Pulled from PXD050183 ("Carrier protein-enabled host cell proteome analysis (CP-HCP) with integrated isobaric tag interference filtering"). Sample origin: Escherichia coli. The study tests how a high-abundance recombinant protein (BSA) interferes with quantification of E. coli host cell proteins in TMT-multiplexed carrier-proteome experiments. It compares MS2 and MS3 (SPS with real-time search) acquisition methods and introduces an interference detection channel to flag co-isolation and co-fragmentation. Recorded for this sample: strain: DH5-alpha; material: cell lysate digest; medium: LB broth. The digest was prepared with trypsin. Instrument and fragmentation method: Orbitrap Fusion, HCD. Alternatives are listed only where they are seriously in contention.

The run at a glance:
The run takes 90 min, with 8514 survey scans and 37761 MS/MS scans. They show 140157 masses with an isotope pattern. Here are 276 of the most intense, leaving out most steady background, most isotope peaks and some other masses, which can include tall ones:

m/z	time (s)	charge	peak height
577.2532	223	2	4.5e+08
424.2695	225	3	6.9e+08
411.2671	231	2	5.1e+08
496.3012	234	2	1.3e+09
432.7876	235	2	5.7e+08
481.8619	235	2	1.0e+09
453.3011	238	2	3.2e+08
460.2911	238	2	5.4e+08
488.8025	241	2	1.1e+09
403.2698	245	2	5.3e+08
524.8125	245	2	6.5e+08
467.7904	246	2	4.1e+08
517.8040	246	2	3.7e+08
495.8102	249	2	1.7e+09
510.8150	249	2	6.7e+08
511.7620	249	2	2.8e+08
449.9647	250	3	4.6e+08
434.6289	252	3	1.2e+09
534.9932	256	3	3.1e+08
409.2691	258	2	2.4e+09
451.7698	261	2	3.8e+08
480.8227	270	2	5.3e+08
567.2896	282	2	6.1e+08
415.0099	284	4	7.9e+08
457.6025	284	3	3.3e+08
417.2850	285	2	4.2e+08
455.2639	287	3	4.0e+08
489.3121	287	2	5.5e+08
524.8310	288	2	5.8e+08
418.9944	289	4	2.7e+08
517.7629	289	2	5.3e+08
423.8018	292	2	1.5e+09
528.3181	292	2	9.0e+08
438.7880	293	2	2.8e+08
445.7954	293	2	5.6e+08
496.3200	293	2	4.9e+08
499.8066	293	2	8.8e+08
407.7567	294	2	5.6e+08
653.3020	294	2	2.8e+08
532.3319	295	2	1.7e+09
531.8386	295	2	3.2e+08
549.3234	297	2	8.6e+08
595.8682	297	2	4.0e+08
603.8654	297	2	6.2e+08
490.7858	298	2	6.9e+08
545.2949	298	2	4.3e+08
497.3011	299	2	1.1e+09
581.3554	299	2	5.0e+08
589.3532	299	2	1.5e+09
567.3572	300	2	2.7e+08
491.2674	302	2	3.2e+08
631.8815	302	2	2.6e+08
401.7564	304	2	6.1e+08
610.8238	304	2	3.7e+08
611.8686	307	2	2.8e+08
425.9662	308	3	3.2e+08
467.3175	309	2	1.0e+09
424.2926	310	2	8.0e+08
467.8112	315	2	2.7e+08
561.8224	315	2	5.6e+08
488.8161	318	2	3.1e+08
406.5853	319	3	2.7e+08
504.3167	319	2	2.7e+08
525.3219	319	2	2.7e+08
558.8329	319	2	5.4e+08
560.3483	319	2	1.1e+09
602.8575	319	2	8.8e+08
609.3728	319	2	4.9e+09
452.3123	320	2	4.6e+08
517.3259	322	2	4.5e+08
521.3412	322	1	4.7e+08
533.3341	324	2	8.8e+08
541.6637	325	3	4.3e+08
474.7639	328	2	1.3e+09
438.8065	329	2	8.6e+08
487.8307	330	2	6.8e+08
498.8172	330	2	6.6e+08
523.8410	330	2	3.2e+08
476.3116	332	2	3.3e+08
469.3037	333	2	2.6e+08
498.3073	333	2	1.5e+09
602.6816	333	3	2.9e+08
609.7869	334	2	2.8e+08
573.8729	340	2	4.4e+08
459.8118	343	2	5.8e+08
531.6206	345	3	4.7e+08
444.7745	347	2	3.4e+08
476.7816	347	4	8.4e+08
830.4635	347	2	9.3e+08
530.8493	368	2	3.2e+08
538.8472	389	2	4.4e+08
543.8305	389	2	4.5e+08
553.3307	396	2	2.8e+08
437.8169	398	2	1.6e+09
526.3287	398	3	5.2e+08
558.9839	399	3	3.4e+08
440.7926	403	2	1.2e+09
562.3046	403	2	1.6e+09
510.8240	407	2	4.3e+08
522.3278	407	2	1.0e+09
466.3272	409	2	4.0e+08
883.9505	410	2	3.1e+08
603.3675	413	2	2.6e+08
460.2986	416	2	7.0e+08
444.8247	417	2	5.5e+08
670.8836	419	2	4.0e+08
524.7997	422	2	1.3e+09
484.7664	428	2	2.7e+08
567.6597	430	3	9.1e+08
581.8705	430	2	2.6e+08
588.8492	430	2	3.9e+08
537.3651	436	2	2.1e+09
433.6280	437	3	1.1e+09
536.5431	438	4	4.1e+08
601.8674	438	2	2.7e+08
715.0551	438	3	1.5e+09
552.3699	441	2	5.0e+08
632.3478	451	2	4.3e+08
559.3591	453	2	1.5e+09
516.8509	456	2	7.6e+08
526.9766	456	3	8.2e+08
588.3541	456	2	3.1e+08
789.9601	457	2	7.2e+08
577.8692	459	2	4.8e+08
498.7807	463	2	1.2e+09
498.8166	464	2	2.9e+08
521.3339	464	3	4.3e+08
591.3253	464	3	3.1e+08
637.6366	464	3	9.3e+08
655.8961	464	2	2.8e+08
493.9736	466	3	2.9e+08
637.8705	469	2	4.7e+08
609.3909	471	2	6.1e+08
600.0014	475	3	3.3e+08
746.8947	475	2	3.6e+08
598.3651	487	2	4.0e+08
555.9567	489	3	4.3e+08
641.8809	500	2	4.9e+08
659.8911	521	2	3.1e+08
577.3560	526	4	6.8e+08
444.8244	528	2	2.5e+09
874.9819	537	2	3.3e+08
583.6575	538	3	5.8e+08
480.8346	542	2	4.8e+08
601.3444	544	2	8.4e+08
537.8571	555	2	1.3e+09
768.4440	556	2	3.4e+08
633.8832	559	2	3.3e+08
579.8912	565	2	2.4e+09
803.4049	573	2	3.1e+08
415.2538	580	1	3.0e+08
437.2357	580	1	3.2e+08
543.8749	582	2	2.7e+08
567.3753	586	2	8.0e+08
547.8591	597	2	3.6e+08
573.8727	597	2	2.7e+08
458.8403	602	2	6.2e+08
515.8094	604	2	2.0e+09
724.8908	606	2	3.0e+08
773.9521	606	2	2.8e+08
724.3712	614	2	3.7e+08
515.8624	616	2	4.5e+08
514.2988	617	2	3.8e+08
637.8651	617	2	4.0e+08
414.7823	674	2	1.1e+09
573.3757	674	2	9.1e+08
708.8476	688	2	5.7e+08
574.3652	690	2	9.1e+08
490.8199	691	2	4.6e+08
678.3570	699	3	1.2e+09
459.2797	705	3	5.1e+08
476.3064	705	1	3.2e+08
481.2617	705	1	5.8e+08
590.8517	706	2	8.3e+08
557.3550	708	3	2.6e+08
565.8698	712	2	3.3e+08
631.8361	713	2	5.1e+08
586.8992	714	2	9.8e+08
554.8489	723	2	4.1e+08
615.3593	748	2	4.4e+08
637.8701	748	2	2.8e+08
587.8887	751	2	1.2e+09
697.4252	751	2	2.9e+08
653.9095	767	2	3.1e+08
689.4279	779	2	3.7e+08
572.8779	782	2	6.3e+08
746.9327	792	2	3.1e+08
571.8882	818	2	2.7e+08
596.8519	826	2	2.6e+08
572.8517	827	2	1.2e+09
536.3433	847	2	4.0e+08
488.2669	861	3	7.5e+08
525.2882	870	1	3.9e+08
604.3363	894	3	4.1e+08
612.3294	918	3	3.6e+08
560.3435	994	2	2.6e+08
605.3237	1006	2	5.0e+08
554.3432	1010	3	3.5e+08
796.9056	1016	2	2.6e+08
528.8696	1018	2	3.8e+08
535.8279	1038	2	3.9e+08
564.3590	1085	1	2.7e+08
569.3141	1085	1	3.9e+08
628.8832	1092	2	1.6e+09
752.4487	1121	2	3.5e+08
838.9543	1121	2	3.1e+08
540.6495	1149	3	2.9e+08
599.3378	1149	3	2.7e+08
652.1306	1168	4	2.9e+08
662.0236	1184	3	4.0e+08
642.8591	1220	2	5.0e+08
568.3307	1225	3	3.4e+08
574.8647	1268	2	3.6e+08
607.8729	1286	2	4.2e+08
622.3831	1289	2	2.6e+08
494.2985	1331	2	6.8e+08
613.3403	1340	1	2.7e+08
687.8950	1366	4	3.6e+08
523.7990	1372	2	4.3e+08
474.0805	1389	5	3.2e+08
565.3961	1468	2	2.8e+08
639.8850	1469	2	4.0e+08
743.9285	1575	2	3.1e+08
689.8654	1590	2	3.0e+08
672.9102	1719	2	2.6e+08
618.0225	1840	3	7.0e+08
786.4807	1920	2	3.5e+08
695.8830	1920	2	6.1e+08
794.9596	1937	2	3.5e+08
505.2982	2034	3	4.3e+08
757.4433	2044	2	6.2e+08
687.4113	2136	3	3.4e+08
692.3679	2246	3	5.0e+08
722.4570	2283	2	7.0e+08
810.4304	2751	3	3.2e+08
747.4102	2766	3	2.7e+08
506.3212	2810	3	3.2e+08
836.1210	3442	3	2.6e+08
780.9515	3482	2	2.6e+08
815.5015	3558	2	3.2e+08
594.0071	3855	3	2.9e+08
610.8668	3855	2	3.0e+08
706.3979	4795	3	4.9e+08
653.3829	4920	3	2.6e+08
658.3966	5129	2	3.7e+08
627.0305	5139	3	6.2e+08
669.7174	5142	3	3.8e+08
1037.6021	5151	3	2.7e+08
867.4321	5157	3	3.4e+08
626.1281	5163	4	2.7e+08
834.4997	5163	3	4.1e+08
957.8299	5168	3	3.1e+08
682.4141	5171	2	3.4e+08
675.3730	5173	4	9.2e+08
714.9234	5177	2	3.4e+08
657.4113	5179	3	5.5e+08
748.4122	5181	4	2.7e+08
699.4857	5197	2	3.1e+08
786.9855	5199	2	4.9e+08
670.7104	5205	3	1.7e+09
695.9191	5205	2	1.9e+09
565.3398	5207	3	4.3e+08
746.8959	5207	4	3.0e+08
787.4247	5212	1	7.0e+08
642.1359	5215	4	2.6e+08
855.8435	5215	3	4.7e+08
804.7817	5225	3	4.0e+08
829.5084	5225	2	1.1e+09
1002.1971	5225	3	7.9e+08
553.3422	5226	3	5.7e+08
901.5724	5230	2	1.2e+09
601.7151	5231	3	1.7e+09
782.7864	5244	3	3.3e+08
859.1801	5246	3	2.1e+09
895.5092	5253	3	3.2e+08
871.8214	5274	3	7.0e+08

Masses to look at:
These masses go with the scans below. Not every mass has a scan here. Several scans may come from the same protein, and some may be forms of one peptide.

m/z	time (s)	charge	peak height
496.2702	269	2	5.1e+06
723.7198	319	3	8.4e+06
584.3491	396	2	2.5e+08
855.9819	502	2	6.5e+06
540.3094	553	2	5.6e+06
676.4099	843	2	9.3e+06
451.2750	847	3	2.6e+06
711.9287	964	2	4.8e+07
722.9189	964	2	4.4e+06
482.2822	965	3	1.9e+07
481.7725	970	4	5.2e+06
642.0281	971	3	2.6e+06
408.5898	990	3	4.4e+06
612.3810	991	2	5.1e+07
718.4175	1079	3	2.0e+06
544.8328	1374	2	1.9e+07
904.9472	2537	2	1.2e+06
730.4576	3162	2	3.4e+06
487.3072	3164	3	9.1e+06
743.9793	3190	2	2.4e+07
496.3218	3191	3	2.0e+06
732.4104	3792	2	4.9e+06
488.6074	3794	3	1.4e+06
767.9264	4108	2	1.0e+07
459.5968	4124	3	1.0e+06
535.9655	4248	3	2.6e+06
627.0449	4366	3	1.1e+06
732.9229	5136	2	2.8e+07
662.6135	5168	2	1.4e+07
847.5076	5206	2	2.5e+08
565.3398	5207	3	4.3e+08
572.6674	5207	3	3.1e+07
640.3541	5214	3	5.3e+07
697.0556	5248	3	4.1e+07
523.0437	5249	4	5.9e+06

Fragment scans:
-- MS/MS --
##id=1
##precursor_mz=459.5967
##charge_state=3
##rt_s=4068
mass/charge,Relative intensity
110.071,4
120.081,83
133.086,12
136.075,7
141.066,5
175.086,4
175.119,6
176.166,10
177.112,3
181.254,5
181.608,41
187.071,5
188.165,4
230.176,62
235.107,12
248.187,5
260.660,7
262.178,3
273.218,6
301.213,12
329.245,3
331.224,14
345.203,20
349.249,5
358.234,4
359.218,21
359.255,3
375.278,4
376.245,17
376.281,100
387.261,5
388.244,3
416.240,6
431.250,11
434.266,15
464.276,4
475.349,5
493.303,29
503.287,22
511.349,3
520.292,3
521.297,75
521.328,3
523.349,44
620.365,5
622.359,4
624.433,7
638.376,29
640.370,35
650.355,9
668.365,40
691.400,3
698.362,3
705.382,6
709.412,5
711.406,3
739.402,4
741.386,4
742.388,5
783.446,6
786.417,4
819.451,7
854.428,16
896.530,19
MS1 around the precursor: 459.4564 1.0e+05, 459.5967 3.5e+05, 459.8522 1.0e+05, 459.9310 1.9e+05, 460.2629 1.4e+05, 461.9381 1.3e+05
Rank 1: (tmt)-FGSFADFK(tmt) - 0.99
Fragment ions: y1 376.281, F immonium 120.081, b3 521.297, y2 523.349, b4 668.365, a4 640.370, y3 638.376, a3 493.303, b3-H2O 503.287, b6 854.428, b2 434.266, b4-H2O 650.355, y3-H2O 620.365, int. AD 187.071, y4 709.412, a1 349.249, b5 739.402, a5 711.406, y2^2 262.178, y4-H2O 691.400, y1-NH3 359.255

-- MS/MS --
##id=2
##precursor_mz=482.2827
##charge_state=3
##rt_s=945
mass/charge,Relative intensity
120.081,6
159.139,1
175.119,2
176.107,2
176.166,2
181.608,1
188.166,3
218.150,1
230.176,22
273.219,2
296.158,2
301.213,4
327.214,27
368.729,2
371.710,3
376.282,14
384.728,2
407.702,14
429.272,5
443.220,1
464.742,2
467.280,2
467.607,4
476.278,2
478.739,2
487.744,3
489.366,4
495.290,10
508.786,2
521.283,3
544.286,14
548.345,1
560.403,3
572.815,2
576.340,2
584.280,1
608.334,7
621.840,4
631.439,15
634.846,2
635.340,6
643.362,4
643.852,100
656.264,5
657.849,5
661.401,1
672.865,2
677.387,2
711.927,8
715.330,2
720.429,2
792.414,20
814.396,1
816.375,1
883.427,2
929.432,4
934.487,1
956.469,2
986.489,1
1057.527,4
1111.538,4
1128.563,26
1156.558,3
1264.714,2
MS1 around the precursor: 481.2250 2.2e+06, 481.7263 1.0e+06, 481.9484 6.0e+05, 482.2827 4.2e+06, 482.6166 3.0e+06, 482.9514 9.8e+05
Rank 1: (tmt)-AQFTDAAIK(tmt) with a sodium ion in place of a proton (+21.982 Da) (unlocalised) - 0.90
Fragment ions: y4 631.439, y1 376.282, F immonium 120.081, b2 429.272, b1 301.213, y2 489.366, y3 560.403, y8^2 572.815, prec-H2O^3 476.278, a1 273.219, y5^2 384.728, b3 576.340, y7^2 508.786, b7 956.469, b4 677.387, a3 548.345, b5 814.396

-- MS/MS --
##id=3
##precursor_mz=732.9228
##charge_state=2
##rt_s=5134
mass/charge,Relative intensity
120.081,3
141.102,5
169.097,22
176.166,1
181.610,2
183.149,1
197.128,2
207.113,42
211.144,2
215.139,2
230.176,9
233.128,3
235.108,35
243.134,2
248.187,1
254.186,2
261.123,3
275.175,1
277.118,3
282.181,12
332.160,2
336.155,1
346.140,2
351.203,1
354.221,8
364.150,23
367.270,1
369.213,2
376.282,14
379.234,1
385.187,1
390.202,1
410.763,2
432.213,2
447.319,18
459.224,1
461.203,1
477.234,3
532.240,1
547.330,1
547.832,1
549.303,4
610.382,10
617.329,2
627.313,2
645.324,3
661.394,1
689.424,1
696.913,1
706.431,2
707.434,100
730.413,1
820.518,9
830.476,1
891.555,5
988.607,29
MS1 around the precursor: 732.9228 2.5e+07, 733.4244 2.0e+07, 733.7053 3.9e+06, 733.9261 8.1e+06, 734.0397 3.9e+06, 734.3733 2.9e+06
Rank 1: SFELPALPYAK(tmt) - 0.99
Fragment ions: y4 707.434, a2 207.113, b2 235.108, y7 988.607, b3 364.150, int. PA 169.097, y2 447.319, y1 376.282, int. LPA 282.181, y3 610.382, y5 820.518, int. PA-CO 141.102, y6 891.555, int. PY-CO 233.128, F immonium 120.081, int. FE 277.118, b6 645.324, b4 477.234, int. PY 261.123, int. PYA 332.160, b3-H2O 346.140, int. EL-CO 215.139, int. LP 211.144, int. EL 243.134, y5^2 410.763, a6 617.329, b6-H2O 627.313, int. FEL 390.202, a3 336.155, int. LP-CO 183.149, int. PALP 379.234, y4-H2O 689.424, b4-H2O 459.224

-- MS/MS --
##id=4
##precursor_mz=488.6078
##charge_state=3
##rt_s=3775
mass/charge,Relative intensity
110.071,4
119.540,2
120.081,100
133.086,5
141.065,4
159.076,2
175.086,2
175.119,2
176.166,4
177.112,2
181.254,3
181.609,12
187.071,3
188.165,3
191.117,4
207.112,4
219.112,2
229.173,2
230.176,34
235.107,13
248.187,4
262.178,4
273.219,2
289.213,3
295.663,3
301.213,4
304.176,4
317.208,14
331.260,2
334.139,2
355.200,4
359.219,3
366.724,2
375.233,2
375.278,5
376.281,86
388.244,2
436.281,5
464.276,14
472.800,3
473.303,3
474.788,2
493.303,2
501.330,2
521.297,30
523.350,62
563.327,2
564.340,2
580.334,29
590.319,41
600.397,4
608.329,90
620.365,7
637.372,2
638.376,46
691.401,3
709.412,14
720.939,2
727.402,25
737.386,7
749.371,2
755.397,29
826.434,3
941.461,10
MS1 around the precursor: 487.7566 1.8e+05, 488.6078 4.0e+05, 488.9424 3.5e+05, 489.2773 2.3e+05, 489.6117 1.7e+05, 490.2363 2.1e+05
Relative to scan 1, this peptide measures about 87.03 Da heavier. The peaks in common include scan 1's y1, y2, y2^2, y3 and y4. Moved by the same mass: scan 1's b2 to 521.297 (b3 here), b3 to 608.329 (b4 here), b4 to 755.397 (b5 here), b5 to 826.434 (b6 here), b6 to 941.461 (b7 here).
Rank 1: (tmt)-SFGSFADFK(tmt) - 0.99
Fragment ions: F immonium 120.081, b4 608.329, y1 376.281, y2 523.350, y3 638.376, b4-H2O 590.319, b3 521.297, a4 580.334, b5 755.397, a5 727.402, b1 317.208, y4 709.412, b2 464.276, b7 941.461, y3-H2O 620.365, b5-H2O 737.386, a2 436.281, y2^2 262.178, a1 289.213, b6 826.434, int. AD 187.071, y4-H2O 691.401, int. AD-CO 159.076, a3 493.303

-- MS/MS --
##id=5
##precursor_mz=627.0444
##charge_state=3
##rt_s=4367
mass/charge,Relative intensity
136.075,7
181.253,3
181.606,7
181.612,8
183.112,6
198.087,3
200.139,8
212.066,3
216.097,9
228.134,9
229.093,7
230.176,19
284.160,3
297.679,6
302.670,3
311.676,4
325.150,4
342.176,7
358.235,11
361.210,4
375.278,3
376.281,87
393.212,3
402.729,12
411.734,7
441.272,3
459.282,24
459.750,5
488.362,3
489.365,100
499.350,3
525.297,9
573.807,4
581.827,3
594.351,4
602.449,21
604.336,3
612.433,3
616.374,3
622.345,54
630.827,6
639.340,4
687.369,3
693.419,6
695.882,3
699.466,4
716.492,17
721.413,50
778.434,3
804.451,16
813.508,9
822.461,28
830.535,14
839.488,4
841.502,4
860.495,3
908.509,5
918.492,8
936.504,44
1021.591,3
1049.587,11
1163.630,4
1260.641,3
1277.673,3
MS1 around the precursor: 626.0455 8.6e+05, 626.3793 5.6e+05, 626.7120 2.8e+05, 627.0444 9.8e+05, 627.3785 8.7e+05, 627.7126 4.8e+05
Rank 1: (tmt)-QTYVTNLNNLIK(tmt) - 0.99
Fragment ions: y2 489.365, y1 376.281, b3 622.345, b4 721.413, b6 936.504, b5 822.461, b2 459.282, y3 602.449, y4 716.492, b5-H2O 804.451, y5 830.535, b7 1049.587, b1 358.235, int. NL 228.134, int. TN 216.097, y5-NH3 813.508, int. NL-CO 200.139, b6-H2O 918.492, Y immonium 136.075, int. NN 229.093, a4 693.419, a6 908.509, a3 594.351, y4-NH3 699.466, b8 1163.630, b9 1277.673, b3-H2O 604.336, b2-H2O 441.272, b9-NH3 1260.641, a7 1021.591, int. TN-H2O 198.087

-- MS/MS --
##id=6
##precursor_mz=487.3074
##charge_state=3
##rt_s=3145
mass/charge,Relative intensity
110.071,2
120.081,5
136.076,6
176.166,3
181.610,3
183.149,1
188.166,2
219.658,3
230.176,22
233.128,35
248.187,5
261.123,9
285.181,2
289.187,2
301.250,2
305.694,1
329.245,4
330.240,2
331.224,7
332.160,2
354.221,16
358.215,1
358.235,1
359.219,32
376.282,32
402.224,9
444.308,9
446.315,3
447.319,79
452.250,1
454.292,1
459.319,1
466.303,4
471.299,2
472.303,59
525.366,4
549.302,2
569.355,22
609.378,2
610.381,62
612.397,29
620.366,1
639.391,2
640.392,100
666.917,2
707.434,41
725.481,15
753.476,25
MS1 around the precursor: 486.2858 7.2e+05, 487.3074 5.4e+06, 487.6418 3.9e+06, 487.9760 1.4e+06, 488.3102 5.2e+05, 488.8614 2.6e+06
Compared with scan 3, this peptide measures about 4.93 Da lighter. Recurring here: scan 3's y1, y2, y3 and y4. Shifted by that mass: scan 3's b3 to 359.219 (b1 here), b4 to 472.303 (b2 here), b6 to 640.392 (b4 here).
Rank 1: (tmt)-ELPALPYAK(tmt) - 0.99
Fragment ions: b4 640.392, y2 447.319, y3 610.381, b2 472.303, y4 707.434, y1 376.282, b1 359.219, a4 612.397, b5 753.476, b3 569.355, y4^2 354.221, a5 725.481, int. PY 261.123, a2 444.308, a1 331.224, Y immonium 136.076, y3^2 305.694, b2-H2O 454.292

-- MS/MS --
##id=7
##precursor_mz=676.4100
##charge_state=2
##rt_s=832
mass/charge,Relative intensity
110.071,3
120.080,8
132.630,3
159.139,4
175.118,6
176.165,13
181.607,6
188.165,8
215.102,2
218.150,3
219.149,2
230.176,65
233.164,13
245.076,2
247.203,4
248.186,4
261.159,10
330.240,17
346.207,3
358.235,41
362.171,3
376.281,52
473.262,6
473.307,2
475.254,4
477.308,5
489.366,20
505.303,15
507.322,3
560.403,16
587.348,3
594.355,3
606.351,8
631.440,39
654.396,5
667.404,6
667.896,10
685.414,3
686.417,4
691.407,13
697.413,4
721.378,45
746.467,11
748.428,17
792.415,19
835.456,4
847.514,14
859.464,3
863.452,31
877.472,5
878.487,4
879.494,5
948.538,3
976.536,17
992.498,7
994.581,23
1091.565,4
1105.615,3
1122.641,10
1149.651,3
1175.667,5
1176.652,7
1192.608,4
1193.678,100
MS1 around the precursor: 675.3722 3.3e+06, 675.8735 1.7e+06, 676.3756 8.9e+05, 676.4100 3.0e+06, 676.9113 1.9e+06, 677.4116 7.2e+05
Relative to scan 2, the neutral mass is about 93.02 Da lighter. Shared peaks include scan 2's y1, y2, y3 and y4. Moved by the same mass: scan 2's b5 to 721.378 (b4 here), b7 to 863.452 (b6 here).
Rank 1: (tmt)-QFTDAAIK(tmt) - 0.99
Fragment ions: y1 376.281, b4 721.378, b1 358.235, y4 631.440, b6 863.452, y7 994.581, y2 489.366, b5 792.415, a1 330.240, b7 976.536, y3 560.403, b2 505.303, y6 847.514, y5 746.467, prec-NH3^2 667.896, F immonium 120.080, b3 606.351, prec-H2O^2 667.404, a2 477.308, a6 835.456, a7 948.538

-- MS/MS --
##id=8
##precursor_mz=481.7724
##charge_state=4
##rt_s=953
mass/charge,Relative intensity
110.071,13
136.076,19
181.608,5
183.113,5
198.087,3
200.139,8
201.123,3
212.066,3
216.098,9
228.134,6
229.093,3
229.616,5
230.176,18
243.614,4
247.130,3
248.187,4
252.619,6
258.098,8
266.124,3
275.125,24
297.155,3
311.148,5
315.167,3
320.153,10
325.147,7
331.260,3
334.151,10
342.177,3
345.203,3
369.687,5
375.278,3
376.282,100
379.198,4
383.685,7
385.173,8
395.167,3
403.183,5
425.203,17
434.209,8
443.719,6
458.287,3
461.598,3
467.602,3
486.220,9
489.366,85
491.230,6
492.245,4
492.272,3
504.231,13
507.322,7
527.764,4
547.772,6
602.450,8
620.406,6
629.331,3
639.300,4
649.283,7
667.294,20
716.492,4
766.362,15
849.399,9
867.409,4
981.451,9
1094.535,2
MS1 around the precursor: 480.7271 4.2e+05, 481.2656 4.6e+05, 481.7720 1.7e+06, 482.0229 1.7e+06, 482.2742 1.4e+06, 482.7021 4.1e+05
Compared with scan 5, this peptide measures about 44.95 Da heavier. Shared peaks include scan 5's y3 and y4. Moved by the same mass: scan 5's b1 to 403.183 (b3 here), b2 to 504.231 (b4 here), b3 to 667.294 (b5 here), b4 to 766.362 (b6 here), b5 to 867.409 (b7 here).
Rank 1: HHQTYVTNLNNLIK(tmt) - 0.99
Fragment ions: b2 275.125, b5 667.294, Y immonium 136.076, b7-H2O^2 425.203, b6 766.362, H immonium 110.071, b4 504.231, b5^2 334.151, int. TN 216.098, b8 981.451, b4-H2O 486.220, b7-H2O 849.399, b3-H2O 385.173, y3 602.450, int. NL-CO 200.139, b7^2 434.209, b5-H2O^2 325.147, b5-H2O 649.283, b6^2 383.685, int. NL 228.134, b8^2 491.230, b4^2 252.619, b9^2 547.772, int. VT-H2O 183.113, b3 403.183, b4-H2O^2 243.614, y4 716.492, int. QTYV 492.245, a5 639.300, b7 867.409, int. NN 229.093, int. VTN-H2O 297.155, int. HQ 266.124, a2 247.130, int. NLN 342.177, int. VTN 315.167, int. VT 201.123, int. TN-H2O 198.087, b9 1094.535

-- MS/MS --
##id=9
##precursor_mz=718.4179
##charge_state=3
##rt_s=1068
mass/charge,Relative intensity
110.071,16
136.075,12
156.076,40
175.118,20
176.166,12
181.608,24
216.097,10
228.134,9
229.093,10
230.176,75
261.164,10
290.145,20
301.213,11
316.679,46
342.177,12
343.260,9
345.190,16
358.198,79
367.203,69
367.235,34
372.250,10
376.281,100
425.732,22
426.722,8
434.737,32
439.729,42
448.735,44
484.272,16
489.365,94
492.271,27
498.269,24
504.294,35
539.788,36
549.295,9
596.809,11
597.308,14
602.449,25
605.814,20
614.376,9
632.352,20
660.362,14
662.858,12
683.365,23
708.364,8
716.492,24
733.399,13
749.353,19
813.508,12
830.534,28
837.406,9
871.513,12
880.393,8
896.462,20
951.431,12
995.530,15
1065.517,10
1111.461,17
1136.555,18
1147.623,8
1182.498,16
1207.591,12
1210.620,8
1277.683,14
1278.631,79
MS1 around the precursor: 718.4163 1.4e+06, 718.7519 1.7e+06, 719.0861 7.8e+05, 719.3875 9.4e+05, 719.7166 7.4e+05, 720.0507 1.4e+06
Relative to scan 8, this peptide measures about 229.17 Da heavier. Shared peaks include scan 8's y3 and y4. Shifted by that mass, divided by the ion's charge: that scan's b2 to 504.294, b3 to 632.352, b4 to 733.399, b4^2 to 367.203, b5 to 896.462.
Rank 1: (tmt)-HHQTYVTNLNNLIK(tmt) - 0.99
Fragment ions: y1 376.281, y2 489.365, b4-H2O^2 358.198, b4^2 367.203, b3^2 316.679, b5^2 448.735, b5-H2O^2 439.729, b7-H2O^2 539.788, b2 504.294, b1 367.235, y5 830.534, y3 602.449, b6^2 498.269, y4 716.492, b3 632.352, b8^2 605.814, b5 896.462, H immonium 110.071, b6 995.530, b8-NH3^2 597.308, b4 733.399, int. NLN 342.177, Y immonium 136.075, y5-NH3 813.508, b8-H2O^2 596.809, int. TN 216.097, int. NN 229.093, int. NL 228.134, b8 1210.620

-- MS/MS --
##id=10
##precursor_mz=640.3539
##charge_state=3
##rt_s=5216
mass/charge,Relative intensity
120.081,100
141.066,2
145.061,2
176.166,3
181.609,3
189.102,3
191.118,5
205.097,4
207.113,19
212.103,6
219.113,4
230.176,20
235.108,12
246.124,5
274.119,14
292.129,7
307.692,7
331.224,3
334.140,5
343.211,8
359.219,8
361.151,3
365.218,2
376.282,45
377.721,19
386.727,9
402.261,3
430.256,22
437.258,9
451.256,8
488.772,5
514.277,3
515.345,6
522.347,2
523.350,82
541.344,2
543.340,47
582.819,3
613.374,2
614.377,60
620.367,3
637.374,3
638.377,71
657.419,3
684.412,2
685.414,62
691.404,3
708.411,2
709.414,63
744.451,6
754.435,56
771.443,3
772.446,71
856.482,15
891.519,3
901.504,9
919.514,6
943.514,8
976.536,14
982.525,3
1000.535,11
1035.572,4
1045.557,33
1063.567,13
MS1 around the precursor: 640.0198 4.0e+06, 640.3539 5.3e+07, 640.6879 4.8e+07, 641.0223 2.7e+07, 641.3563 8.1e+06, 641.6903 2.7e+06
Relative to scan 4, the neutral mass is about 455.24 Da heavier. Recurring here: that scan's y1, y2, y3 and y4. Shifted by that mass: scan 4's b1 to 772.446 (b6 here), b2 to 919.514 (b7 here), b3 to 976.536 (b8 here), b4 to 1063.567 (b9 here).
Rank 1: (tmt)-EAIAASFGSFADFK(tmt) - 0.99
Fragment ions: F immonium 120.081, y2 523.350, y3 638.377, b6 772.446, y4 709.414, b5 685.414, b4 614.377, b6-H2O 754.435, b3 543.340, y1 376.282, b9-H2O 1045.557, b2 430.256, int. SF-CO 207.113, y5 856.482, int. SFG-H2O 274.119, b8 976.536, b9 1063.567, int. SF 235.108, y7 1000.535, b7-H2O 901.504, b1 359.219, y6 943.514, int. SFG 292.129, b7 919.514, a3 515.345, a6 744.451, int. FA-CO 191.118, int. FAD 334.140, int. FG 205.097, int. FA 219.113, a9 1035.572, y3-H2O 620.367, a5 657.419, y4-H2O 691.404, a7 891.519, y7-H2O 982.525, a2 402.261, a1 331.224, int. GS 145.061

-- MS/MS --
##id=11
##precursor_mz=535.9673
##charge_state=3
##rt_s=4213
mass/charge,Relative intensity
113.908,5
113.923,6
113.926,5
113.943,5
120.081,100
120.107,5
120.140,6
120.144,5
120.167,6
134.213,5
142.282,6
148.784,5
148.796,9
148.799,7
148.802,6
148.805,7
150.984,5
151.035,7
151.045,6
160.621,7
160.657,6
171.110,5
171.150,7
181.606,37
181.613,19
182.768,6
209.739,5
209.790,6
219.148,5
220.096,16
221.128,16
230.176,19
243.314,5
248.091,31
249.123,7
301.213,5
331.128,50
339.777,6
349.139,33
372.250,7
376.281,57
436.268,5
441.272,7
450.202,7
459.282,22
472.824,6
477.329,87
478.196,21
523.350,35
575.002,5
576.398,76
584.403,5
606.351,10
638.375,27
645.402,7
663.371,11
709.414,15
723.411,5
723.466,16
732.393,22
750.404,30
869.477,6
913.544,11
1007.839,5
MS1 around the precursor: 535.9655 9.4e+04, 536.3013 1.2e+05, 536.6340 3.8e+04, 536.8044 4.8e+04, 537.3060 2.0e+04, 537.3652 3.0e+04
Against scan 4, this peptide measures about 142.08 Da heavier. Shared peaks include that scan's y1, y2, y3 and y4. Moved by the same mass: that scan's b1 to 459.282 (b3 here), b2 to 606.351 (b4 here), b3 to 663.371 (b5 here), b4 to 750.404 (b6 here).
Rank 1: (tmt)-AASFGSFADFK(tmt) - 0.99
Fragment ions: F immonium 120.081, y1 376.281, y2 523.350, b6 750.404, y3 638.375, b3 459.282, b6-H2O 732.393, y4 709.414, b5 663.371, b4 606.351, b3-H2O 441.272, b2 372.250, b1 301.213

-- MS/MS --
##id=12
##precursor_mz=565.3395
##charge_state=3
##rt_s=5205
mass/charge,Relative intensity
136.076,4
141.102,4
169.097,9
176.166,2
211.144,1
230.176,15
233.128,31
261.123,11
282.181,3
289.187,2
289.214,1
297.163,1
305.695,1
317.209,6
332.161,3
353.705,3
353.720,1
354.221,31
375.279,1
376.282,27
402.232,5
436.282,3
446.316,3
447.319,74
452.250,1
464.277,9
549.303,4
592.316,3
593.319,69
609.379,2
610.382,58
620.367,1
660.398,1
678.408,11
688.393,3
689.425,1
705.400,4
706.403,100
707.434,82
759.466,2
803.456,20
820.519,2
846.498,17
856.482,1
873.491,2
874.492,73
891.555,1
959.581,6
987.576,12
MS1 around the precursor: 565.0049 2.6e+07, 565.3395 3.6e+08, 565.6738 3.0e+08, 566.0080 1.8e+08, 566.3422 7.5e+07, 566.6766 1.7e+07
Compared with scan 3, the neutral mass is about 229.17 Da heavier. The peaks in common include that scan's y1, y2, y3, y4, y5 and y6. Shifted by that mass: scan 3's b2 to 464.277, b3 to 593.319, b4 to 706.403, b6 to 874.492.
Rank 1: (tmt)-SFELPALPYAK(tmt) - 0.99
Fragment ions: b4 706.403, y4 707.434, y2 447.319, b6 874.492, b3 593.319, y3 610.382, int. PY-CO 233.128, y4^2 354.221, y1 376.282, b5 803.456, a6 846.498, b7 987.576, a4 678.408, int. PY 261.123, b2 464.277, int. PA 169.097, b1 317.209, a7 959.581, Y immonium 136.076, int. PA-CO 141.102, b4-H2O 688.393, a2 436.282, int. PYA 332.161, int. LPA 282.181, y5 820.519, int. LP 211.144, y3^2 305.695, a1 289.214, y4-H2O 689.425, b6-H2O 856.482, y6 891.555

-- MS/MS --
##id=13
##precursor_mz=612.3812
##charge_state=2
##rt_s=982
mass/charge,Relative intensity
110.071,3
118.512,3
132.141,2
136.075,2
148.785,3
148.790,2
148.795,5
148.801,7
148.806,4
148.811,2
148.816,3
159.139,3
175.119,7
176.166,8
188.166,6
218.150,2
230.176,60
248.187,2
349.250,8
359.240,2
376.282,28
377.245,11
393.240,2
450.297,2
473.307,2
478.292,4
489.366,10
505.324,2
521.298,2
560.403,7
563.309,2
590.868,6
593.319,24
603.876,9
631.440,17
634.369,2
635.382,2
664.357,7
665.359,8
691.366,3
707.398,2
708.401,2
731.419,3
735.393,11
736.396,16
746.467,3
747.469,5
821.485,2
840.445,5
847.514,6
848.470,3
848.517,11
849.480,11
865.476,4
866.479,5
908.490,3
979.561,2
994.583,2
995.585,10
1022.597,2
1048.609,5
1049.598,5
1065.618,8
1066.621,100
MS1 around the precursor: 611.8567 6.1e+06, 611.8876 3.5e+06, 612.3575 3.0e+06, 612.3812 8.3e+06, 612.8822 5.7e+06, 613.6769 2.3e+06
Against scan 7, the neutral mass is about 128.06 Da lighter. Recurring here: scan 7's y1, y2, y3, y4, y5 and y6. Moved by the same mass: scan 7's b2 to 377.245 (b1 here), b3 to 478.292 (b2 here), b4 to 593.319 (b3 here), b5 to 664.357 (b4 here), b6 to 735.393 (b5 here).
Rank 1: (tmt)-FTDAAIK(tmt) - 0.99
Fragment ions: y1 376.282, b3 593.319, y4 631.440, b5 735.393, b1 377.245, y2 489.366, a1 349.250, b4 664.357, y3 560.403, y6 847.514, b2 478.292, y5 746.467, b6 848.470, a5 707.398, a2 450.297

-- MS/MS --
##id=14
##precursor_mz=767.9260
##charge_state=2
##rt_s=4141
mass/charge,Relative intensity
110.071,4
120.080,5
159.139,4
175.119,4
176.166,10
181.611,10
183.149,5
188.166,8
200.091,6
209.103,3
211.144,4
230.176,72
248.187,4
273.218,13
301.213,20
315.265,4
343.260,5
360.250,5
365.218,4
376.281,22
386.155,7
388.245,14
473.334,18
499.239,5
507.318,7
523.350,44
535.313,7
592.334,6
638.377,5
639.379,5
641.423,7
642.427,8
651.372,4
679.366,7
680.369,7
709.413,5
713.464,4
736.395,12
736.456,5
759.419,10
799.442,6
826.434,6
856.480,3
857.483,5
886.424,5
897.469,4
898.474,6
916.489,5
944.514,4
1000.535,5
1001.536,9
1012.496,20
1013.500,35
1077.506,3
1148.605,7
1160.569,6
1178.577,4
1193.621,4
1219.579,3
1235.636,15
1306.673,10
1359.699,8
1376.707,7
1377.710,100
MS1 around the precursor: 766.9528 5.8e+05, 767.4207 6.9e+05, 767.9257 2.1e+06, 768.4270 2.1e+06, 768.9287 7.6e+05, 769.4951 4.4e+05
Relative to scan 4, this peptide measures about 71.04 Da heavier. Recurring here: that scan's y1, y2, y3 and y4. Moved by the same mass: that scan's b1 to 388.245 (b2 here), b2 to 535.313 (b3 here), b3 to 592.334 (b4 here), b4 to 679.366 (b5 here), b5 to 826.434 (b6 here).
Rank 1: (tmt)-ASFGSFADFK(tmt) - 0.99
Fragment ions: y2 523.350, y1 376.281, b1 301.213, b8 1012.496, b2 388.245, a1 273.218, prec-NH3^2 759.419, b3 535.313, b5 679.366, a3 507.318, b4 592.334, b6 826.434, y4 709.413, a2 360.250, y7 1000.535, y3 638.377, F immonium 120.080, a5 651.372, b7 897.469, y5 856.480

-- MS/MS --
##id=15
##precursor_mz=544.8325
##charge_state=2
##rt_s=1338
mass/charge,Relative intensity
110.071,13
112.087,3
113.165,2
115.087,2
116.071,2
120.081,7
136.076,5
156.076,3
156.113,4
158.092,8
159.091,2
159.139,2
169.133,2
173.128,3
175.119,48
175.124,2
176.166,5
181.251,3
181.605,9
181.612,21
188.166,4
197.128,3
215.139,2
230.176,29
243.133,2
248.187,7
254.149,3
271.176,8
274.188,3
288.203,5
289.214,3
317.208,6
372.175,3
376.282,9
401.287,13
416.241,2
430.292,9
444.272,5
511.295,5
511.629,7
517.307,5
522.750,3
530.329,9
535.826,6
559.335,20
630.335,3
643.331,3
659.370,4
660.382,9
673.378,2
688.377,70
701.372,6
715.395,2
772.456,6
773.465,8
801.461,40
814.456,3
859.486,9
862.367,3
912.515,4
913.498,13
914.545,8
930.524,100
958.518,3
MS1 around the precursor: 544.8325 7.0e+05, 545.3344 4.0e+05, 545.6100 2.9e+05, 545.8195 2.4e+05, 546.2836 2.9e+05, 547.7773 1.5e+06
Rank 1: (tmt)-SLEEIIR - 0.98
Fragment ions: b4 688.377, y1 175.119, b5 801.461, b3 559.335, y3 401.287, a4 660.382, b2 430.292, y4 530.329, y2-NH3 271.176, y1-NH3 158.092, a5 773.465, b6 914.545, y6 772.456, prec-H2O^2 535.826, b1 317.208, y2 288.203, y5 659.370, R-NH3 immonium 112.087, int. LEE 372.175, int. LE 243.133, int. LE-CO 215.139

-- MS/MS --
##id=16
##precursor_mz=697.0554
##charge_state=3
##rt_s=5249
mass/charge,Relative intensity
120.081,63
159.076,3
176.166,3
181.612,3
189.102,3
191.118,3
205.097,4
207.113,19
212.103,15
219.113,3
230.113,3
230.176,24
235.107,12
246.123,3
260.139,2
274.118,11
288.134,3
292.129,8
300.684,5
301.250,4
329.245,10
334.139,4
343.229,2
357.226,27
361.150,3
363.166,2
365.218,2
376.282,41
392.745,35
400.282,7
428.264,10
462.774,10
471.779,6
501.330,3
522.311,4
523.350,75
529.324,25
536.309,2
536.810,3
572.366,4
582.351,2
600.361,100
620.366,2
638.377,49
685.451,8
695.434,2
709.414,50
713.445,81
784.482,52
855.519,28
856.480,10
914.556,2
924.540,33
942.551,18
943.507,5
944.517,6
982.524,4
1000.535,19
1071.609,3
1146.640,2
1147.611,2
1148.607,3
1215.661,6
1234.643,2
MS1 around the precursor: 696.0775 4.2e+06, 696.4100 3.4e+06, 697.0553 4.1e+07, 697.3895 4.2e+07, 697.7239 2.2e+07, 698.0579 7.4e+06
Compared with scan 10, this peptide measures about 170.10 Da heavier. Recurring here: that scan's y1, y2, y3, y4, y5, y6 and y7. Moved by the same mass: scan 10's b1 to 529.324 (b3 here), b2 to 600.361 (b4 here), b3 to 713.445 (b5 here), b4 to 784.482 (b6 here), b5 to 855.519 (b7 here).
Rank 1: (tmt)-VAEAIAASFGSFADFK(tmt) - 0.99
Fragment ions: b4 600.361, b5 713.445, y2 523.350, F immonium 120.081, b6 784.482, y4 709.414, y3 638.377, y1 376.282, b8-H2O 924.540, b7 855.519, b3 529.324, y7 1000.535, int. SF-CO 207.113, b8 942.551, int. AAS-H2O 212.103, int. SF 235.107, int. SFG-H2O 274.118, y5 856.480, b1 329.245, int. SFG 292.129, a5 685.451, b2 400.282, b11-H2O 1215.661, y6 943.507, a4 572.366, a1 301.250, int. FG 205.097, y7-H2O 982.524, b9-H2O 1071.609, int. FA-CO 191.118, int. AAS 230.113, a3 501.330, int. FA 219.113, int. AS 159.076, y9 1234.643, y8 1147.611, y3-H2O 620.366, a8 914.556, b5-H2O 695.434, b10 1146.640, b4-H2O 582.351

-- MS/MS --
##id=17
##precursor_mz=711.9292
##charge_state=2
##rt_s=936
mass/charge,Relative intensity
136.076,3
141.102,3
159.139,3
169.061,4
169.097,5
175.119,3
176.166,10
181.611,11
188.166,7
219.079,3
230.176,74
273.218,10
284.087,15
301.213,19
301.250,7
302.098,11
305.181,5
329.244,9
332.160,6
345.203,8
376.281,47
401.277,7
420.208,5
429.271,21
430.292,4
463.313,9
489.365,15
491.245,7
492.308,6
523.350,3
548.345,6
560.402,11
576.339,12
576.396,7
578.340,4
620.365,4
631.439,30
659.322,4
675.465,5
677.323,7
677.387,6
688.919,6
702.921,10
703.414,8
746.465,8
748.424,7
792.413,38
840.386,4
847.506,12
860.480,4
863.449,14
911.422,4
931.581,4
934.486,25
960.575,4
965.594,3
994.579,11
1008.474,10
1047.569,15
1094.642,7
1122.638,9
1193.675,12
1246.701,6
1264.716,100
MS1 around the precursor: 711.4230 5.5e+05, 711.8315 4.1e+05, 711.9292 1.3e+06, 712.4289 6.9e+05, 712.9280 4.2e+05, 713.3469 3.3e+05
Relative to scan 2, this peptide measures about 21.98 Da lighter. Shared peaks include that scan's b1, b2, b3, b4, y1, y2, y3 and y4. Moved by the same mass: that scan's b5 to 792.413, b7 to 934.486.
Rank 1: (tmt)-AQFTDAAIK(tmt) - 0.99
Fragment ions: y1 376.281, b5 792.413, y4 631.439, b7 934.486, b2 429.271, b1 301.213, y2 489.365, b8 1047.569, b6 863.449, y6 847.506, b3 576.339, y7 994.579, y3 560.402, a1 273.218, prec-H2O^2 702.921, y8 1122.638, y5 746.465, prec-NH3^2 703.414, a2 401.277, a3 548.345, b4 677.387

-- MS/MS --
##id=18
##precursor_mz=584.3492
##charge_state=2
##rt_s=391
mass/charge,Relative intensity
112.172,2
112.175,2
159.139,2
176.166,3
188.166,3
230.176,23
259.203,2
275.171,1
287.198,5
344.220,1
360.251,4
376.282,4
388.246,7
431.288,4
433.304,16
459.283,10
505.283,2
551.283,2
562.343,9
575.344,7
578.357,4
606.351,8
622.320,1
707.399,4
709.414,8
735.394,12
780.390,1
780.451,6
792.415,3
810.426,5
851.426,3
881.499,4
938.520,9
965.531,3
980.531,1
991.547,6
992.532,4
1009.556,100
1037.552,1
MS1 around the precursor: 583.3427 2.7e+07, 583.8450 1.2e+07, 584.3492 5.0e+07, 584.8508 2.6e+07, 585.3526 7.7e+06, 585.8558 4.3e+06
Rank 1: (tmt)-GTAFEGK(tmt) - 0.99
Fragment ions: y2 433.304, b5 735.394, b3 459.283, y3 562.343, y4 709.414, b4 606.351, b2 388.246, prec-H2O^2 575.344, y5 780.451, b1 287.198, y6 881.499, y1 376.282, a4 578.357, a2 360.251, a5 707.399, a3 431.288, b6 792.415, a1 259.203

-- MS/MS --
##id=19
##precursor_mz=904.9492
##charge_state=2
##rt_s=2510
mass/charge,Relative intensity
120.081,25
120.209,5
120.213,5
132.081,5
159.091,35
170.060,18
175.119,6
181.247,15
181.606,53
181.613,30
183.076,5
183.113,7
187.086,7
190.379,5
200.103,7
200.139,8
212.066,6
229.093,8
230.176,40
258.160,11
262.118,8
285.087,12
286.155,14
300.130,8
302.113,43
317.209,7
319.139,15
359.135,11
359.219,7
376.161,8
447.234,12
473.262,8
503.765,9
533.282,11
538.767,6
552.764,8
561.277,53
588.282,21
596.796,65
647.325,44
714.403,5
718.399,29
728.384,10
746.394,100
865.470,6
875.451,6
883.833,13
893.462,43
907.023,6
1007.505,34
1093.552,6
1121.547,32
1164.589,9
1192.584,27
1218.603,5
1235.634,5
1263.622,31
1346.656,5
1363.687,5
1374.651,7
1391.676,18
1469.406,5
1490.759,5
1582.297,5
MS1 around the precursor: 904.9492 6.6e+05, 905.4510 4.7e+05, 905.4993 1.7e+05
Rank 1: (tmt)-SSEGGVFNNAAQVWN - 0.99
Fragment ions: b6 746.394, b5 647.325, y2-NH3 302.113, b7 893.462, W immonium 159.091, b8 1007.505, b9 1121.547, b11 1263.622, a6 718.399, b10 1192.584, F immonium 120.081, b12 1391.676, y2 319.139, int. VW 286.155, b3 533.282, int. VW-CO 258.160, b6-H2O 728.384, a10 1164.589, int. FN 262.118, int. NNA 300.130, int. FNN 376.161, int. NN 229.093, b1 317.209, int. AQ 200.103, b12-NH3 1374.651, b7-H2O 875.451, a9 1093.552, a7 865.470, a11 1235.634, a12 1363.687, b13 1490.759

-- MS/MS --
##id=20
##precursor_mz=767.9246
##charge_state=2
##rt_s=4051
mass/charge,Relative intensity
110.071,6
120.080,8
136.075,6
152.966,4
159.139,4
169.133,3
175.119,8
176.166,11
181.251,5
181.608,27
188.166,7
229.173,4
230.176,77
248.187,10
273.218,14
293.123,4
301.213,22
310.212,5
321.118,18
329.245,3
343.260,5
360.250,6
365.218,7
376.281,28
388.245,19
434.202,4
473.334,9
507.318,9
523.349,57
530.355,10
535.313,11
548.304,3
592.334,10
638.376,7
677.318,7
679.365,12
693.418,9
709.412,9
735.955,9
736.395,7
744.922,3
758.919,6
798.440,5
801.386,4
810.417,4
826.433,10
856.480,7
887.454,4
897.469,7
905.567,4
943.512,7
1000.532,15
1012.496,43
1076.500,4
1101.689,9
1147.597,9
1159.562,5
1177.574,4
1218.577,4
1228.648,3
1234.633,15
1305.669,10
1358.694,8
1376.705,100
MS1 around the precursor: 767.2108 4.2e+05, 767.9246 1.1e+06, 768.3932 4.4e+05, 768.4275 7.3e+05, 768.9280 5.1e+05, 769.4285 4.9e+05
The same precursor as scan 14, but 2 min earlier. The peaks in common include scan 14's b7, b8, y1, y2, y3, y4, y5 and y7.
Rank 1: (tmt)-ASFGSFADFK(tmt) - 0.99
Fragment ions: y2 523.349, b8 1012.496, y1 376.281, b1 301.213, b2 388.245, y7 1000.532, y9 1234.633, b5 679.365, b3 535.313, b6 826.433, b4 592.334, a3 507.318, y4 709.412, y8 1147.597, F immonium 120.080, y5 856.480, y3 638.376, b7 897.469, y6 943.512, prec-H2O^2 758.919, a2 360.250, b9 1159.562, a6 798.440

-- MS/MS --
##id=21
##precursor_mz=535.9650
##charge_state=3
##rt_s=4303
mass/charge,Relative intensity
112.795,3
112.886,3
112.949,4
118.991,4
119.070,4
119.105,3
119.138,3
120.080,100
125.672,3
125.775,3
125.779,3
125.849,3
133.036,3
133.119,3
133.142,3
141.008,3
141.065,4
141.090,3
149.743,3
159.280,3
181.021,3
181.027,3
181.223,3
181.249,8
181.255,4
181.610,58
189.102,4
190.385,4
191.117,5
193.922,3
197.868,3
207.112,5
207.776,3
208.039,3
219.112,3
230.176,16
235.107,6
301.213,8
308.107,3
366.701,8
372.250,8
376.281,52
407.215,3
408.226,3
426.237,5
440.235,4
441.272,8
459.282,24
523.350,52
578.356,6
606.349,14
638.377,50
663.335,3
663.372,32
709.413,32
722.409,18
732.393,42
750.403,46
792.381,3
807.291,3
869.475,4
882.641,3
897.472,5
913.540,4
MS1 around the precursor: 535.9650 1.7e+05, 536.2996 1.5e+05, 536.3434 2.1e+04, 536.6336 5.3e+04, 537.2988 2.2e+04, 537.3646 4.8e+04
Same precursor as scan 11, but 2 min later. Shared peaks include that scan's b3, b4, b5, b6, y1, y2, y3 and y4.
Rank 1: (tmt)-AASFGSFADFK(tmt) - 0.99
Fragment ions: F immonium 120.080, y1 376.281, y2 523.350, y3 638.377, b6 750.403, b6-H2O 732.393, b5 663.372, y4 709.413, b3 459.282, a6 722.409, b4 606.349, b1 301.213, b2 372.250, b3-H2O 441.272, int. SF 235.107, a4 578.356, b7 897.472, a7 869.475

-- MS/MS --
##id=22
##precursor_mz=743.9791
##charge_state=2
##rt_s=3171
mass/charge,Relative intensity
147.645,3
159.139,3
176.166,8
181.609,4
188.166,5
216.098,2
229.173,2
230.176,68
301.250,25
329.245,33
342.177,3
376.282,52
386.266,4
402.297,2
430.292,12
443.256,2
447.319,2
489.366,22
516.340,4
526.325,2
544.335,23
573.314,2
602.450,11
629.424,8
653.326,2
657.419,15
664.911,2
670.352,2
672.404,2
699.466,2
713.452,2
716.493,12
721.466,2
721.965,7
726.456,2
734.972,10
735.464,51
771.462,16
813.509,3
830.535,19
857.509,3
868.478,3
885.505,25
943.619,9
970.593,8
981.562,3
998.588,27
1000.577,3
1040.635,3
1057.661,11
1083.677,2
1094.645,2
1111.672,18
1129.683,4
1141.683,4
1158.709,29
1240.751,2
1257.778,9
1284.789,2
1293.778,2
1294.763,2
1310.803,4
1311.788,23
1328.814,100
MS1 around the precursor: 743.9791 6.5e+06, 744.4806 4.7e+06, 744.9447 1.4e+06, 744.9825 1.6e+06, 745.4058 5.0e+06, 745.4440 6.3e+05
Compared with scan 5, this peptide measures about 392.17 Da lighter. The peaks in common include that scan's y1, y2, y3, y4 and y5. Shifted by that mass: that scan's b4 to 329.245 (b1 here), b5 to 430.292 (b2 here), b6 to 544.335 (b3 here), b7 to 657.419 (b4 here), b8 to 771.462 (b5 here).
Rank 1: (tmt)-VTNLNNLIK(tmt) - 0.99
Fragment ions: y1 376.282, prec-NH3^2 735.464, b1 329.245, y8 1158.709, b7 998.588, b6 885.505, a1 301.250, b3 544.335, y2 489.366, y5 830.535, b8 1111.672, b5 771.462, b4 657.419, b2 430.292, y4 716.493, y3 602.450, y7 1057.661, prec-H2O^2 734.972, y6 943.619, a4 629.424, a7 970.593, y8-NH3 1141.683, a3 516.340, int. NLN 342.177, a6 857.509, y5-NH3 813.509, b7-NH3 981.562, y7-NH3 1040.635, b6-NH3 868.478, b8-NH3 1094.645, y4-NH3 699.466, b3-H2O 526.325, int. TN 216.098, a2 402.297, a8 1083.677

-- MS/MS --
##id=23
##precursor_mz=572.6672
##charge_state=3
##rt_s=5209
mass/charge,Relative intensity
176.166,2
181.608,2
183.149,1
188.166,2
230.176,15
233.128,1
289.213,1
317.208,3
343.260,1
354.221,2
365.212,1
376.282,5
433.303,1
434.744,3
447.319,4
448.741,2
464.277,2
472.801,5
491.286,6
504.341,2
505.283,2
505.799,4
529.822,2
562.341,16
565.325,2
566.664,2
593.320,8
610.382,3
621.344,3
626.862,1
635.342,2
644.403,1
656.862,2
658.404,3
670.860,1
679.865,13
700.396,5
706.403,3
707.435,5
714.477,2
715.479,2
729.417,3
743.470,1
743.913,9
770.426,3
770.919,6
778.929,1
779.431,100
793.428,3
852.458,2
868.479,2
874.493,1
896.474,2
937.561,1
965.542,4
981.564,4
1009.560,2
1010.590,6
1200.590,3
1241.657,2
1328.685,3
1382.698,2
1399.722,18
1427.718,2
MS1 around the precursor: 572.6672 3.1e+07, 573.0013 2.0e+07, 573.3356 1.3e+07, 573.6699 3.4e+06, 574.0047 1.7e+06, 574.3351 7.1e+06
Rank 1: no confident match

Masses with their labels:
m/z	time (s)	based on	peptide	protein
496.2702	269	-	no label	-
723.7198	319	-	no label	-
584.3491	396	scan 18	(tmt)-GTAFEGK(tmt)	sodB
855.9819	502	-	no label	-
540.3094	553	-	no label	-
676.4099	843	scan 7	(tmt)-QFTDAAIK(tmt)	sodB
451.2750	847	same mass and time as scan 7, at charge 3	(tmt)-QFTDAAIK(tmt)	sodB
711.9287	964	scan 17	(tmt)-AQFTDAAIK(tmt)	sodB
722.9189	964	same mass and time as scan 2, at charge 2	(tmt)-AQFTDAAIK(tmt) plus a sodium ion in place of a proton (+21.982 Da), site not determined	sodB
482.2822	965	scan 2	(tmt)-AQFTDAAIK(tmt) and a sodium ion in place of a proton (+21.982 Da), position not fixed by the fragments	sodB
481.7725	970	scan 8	HHQTYVTNLNNLIK(tmt)	sodB
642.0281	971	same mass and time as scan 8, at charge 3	HHQTYVTNLNNLIK(tmt)	sodB
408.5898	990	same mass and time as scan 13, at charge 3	(tmt)-FTDAAIK(tmt)	sodB
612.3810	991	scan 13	(tmt)-FTDAAIK(tmt)	sodB
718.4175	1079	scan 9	(tmt)-HHQTYVTNLNNLIK(tmt)	sodB
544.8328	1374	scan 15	(tmt)-SLEEIIR	sodB
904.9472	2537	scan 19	(tmt)-SSEGGVFNNAAQVWN	sodB
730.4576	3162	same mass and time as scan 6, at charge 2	(tmt)-ELPALPYAK(tmt)	sodB
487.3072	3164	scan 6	(tmt)-ELPALPYAK(tmt)	sodB
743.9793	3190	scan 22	(tmt)-VTNLNNLIK(tmt)	sodB
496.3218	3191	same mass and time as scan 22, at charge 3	(tmt)-VTNLNNLIK(tmt)	sodB
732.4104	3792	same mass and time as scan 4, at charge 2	(tmt)-SFGSFADFK(tmt)	sodB
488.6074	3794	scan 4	(tmt)-SFGSFADFK(tmt)	sodB
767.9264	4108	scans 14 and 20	(tmt)-ASFGSFADFK(tmt)	sodB
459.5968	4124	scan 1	(tmt)-FGSFADFK(tmt)	sodB
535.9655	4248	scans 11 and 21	(tmt)-AASFGSFADFK(tmt)	sodB
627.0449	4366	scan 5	(tmt)-QTYVTNLNNLIK(tmt)	sodB
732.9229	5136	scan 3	SFELPALPYAK(tmt)	sodB
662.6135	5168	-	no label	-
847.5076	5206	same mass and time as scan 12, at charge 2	(tmt)-SFELPALPYAK(tmt)	sodB
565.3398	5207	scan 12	(tmt)-SFELPALPYAK(tmt)	sodB
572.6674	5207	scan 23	no label	-
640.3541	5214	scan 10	(tmt)-EAIAASFGSFADFK(tmt)	sodB
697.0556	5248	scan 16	(tmt)-VAEAIAASFGSFADFK(tmt)	sodB
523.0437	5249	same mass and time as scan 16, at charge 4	(tmt)-VAEAIAASFGSFADFK(tmt)	sodB

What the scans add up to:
- Scans 1, 2, 3, 4, 5, 6, 7, 8, 9, 10, 11, 12, 13, 14, 15, 16, 17, 18, 19, 20, 21 and 22: 17 peptides of Superoxide dismutase [Fe] (sodB, P0AGD5). These scans cover residues 2-12, 31-73 and 93-117 of its 193 residues.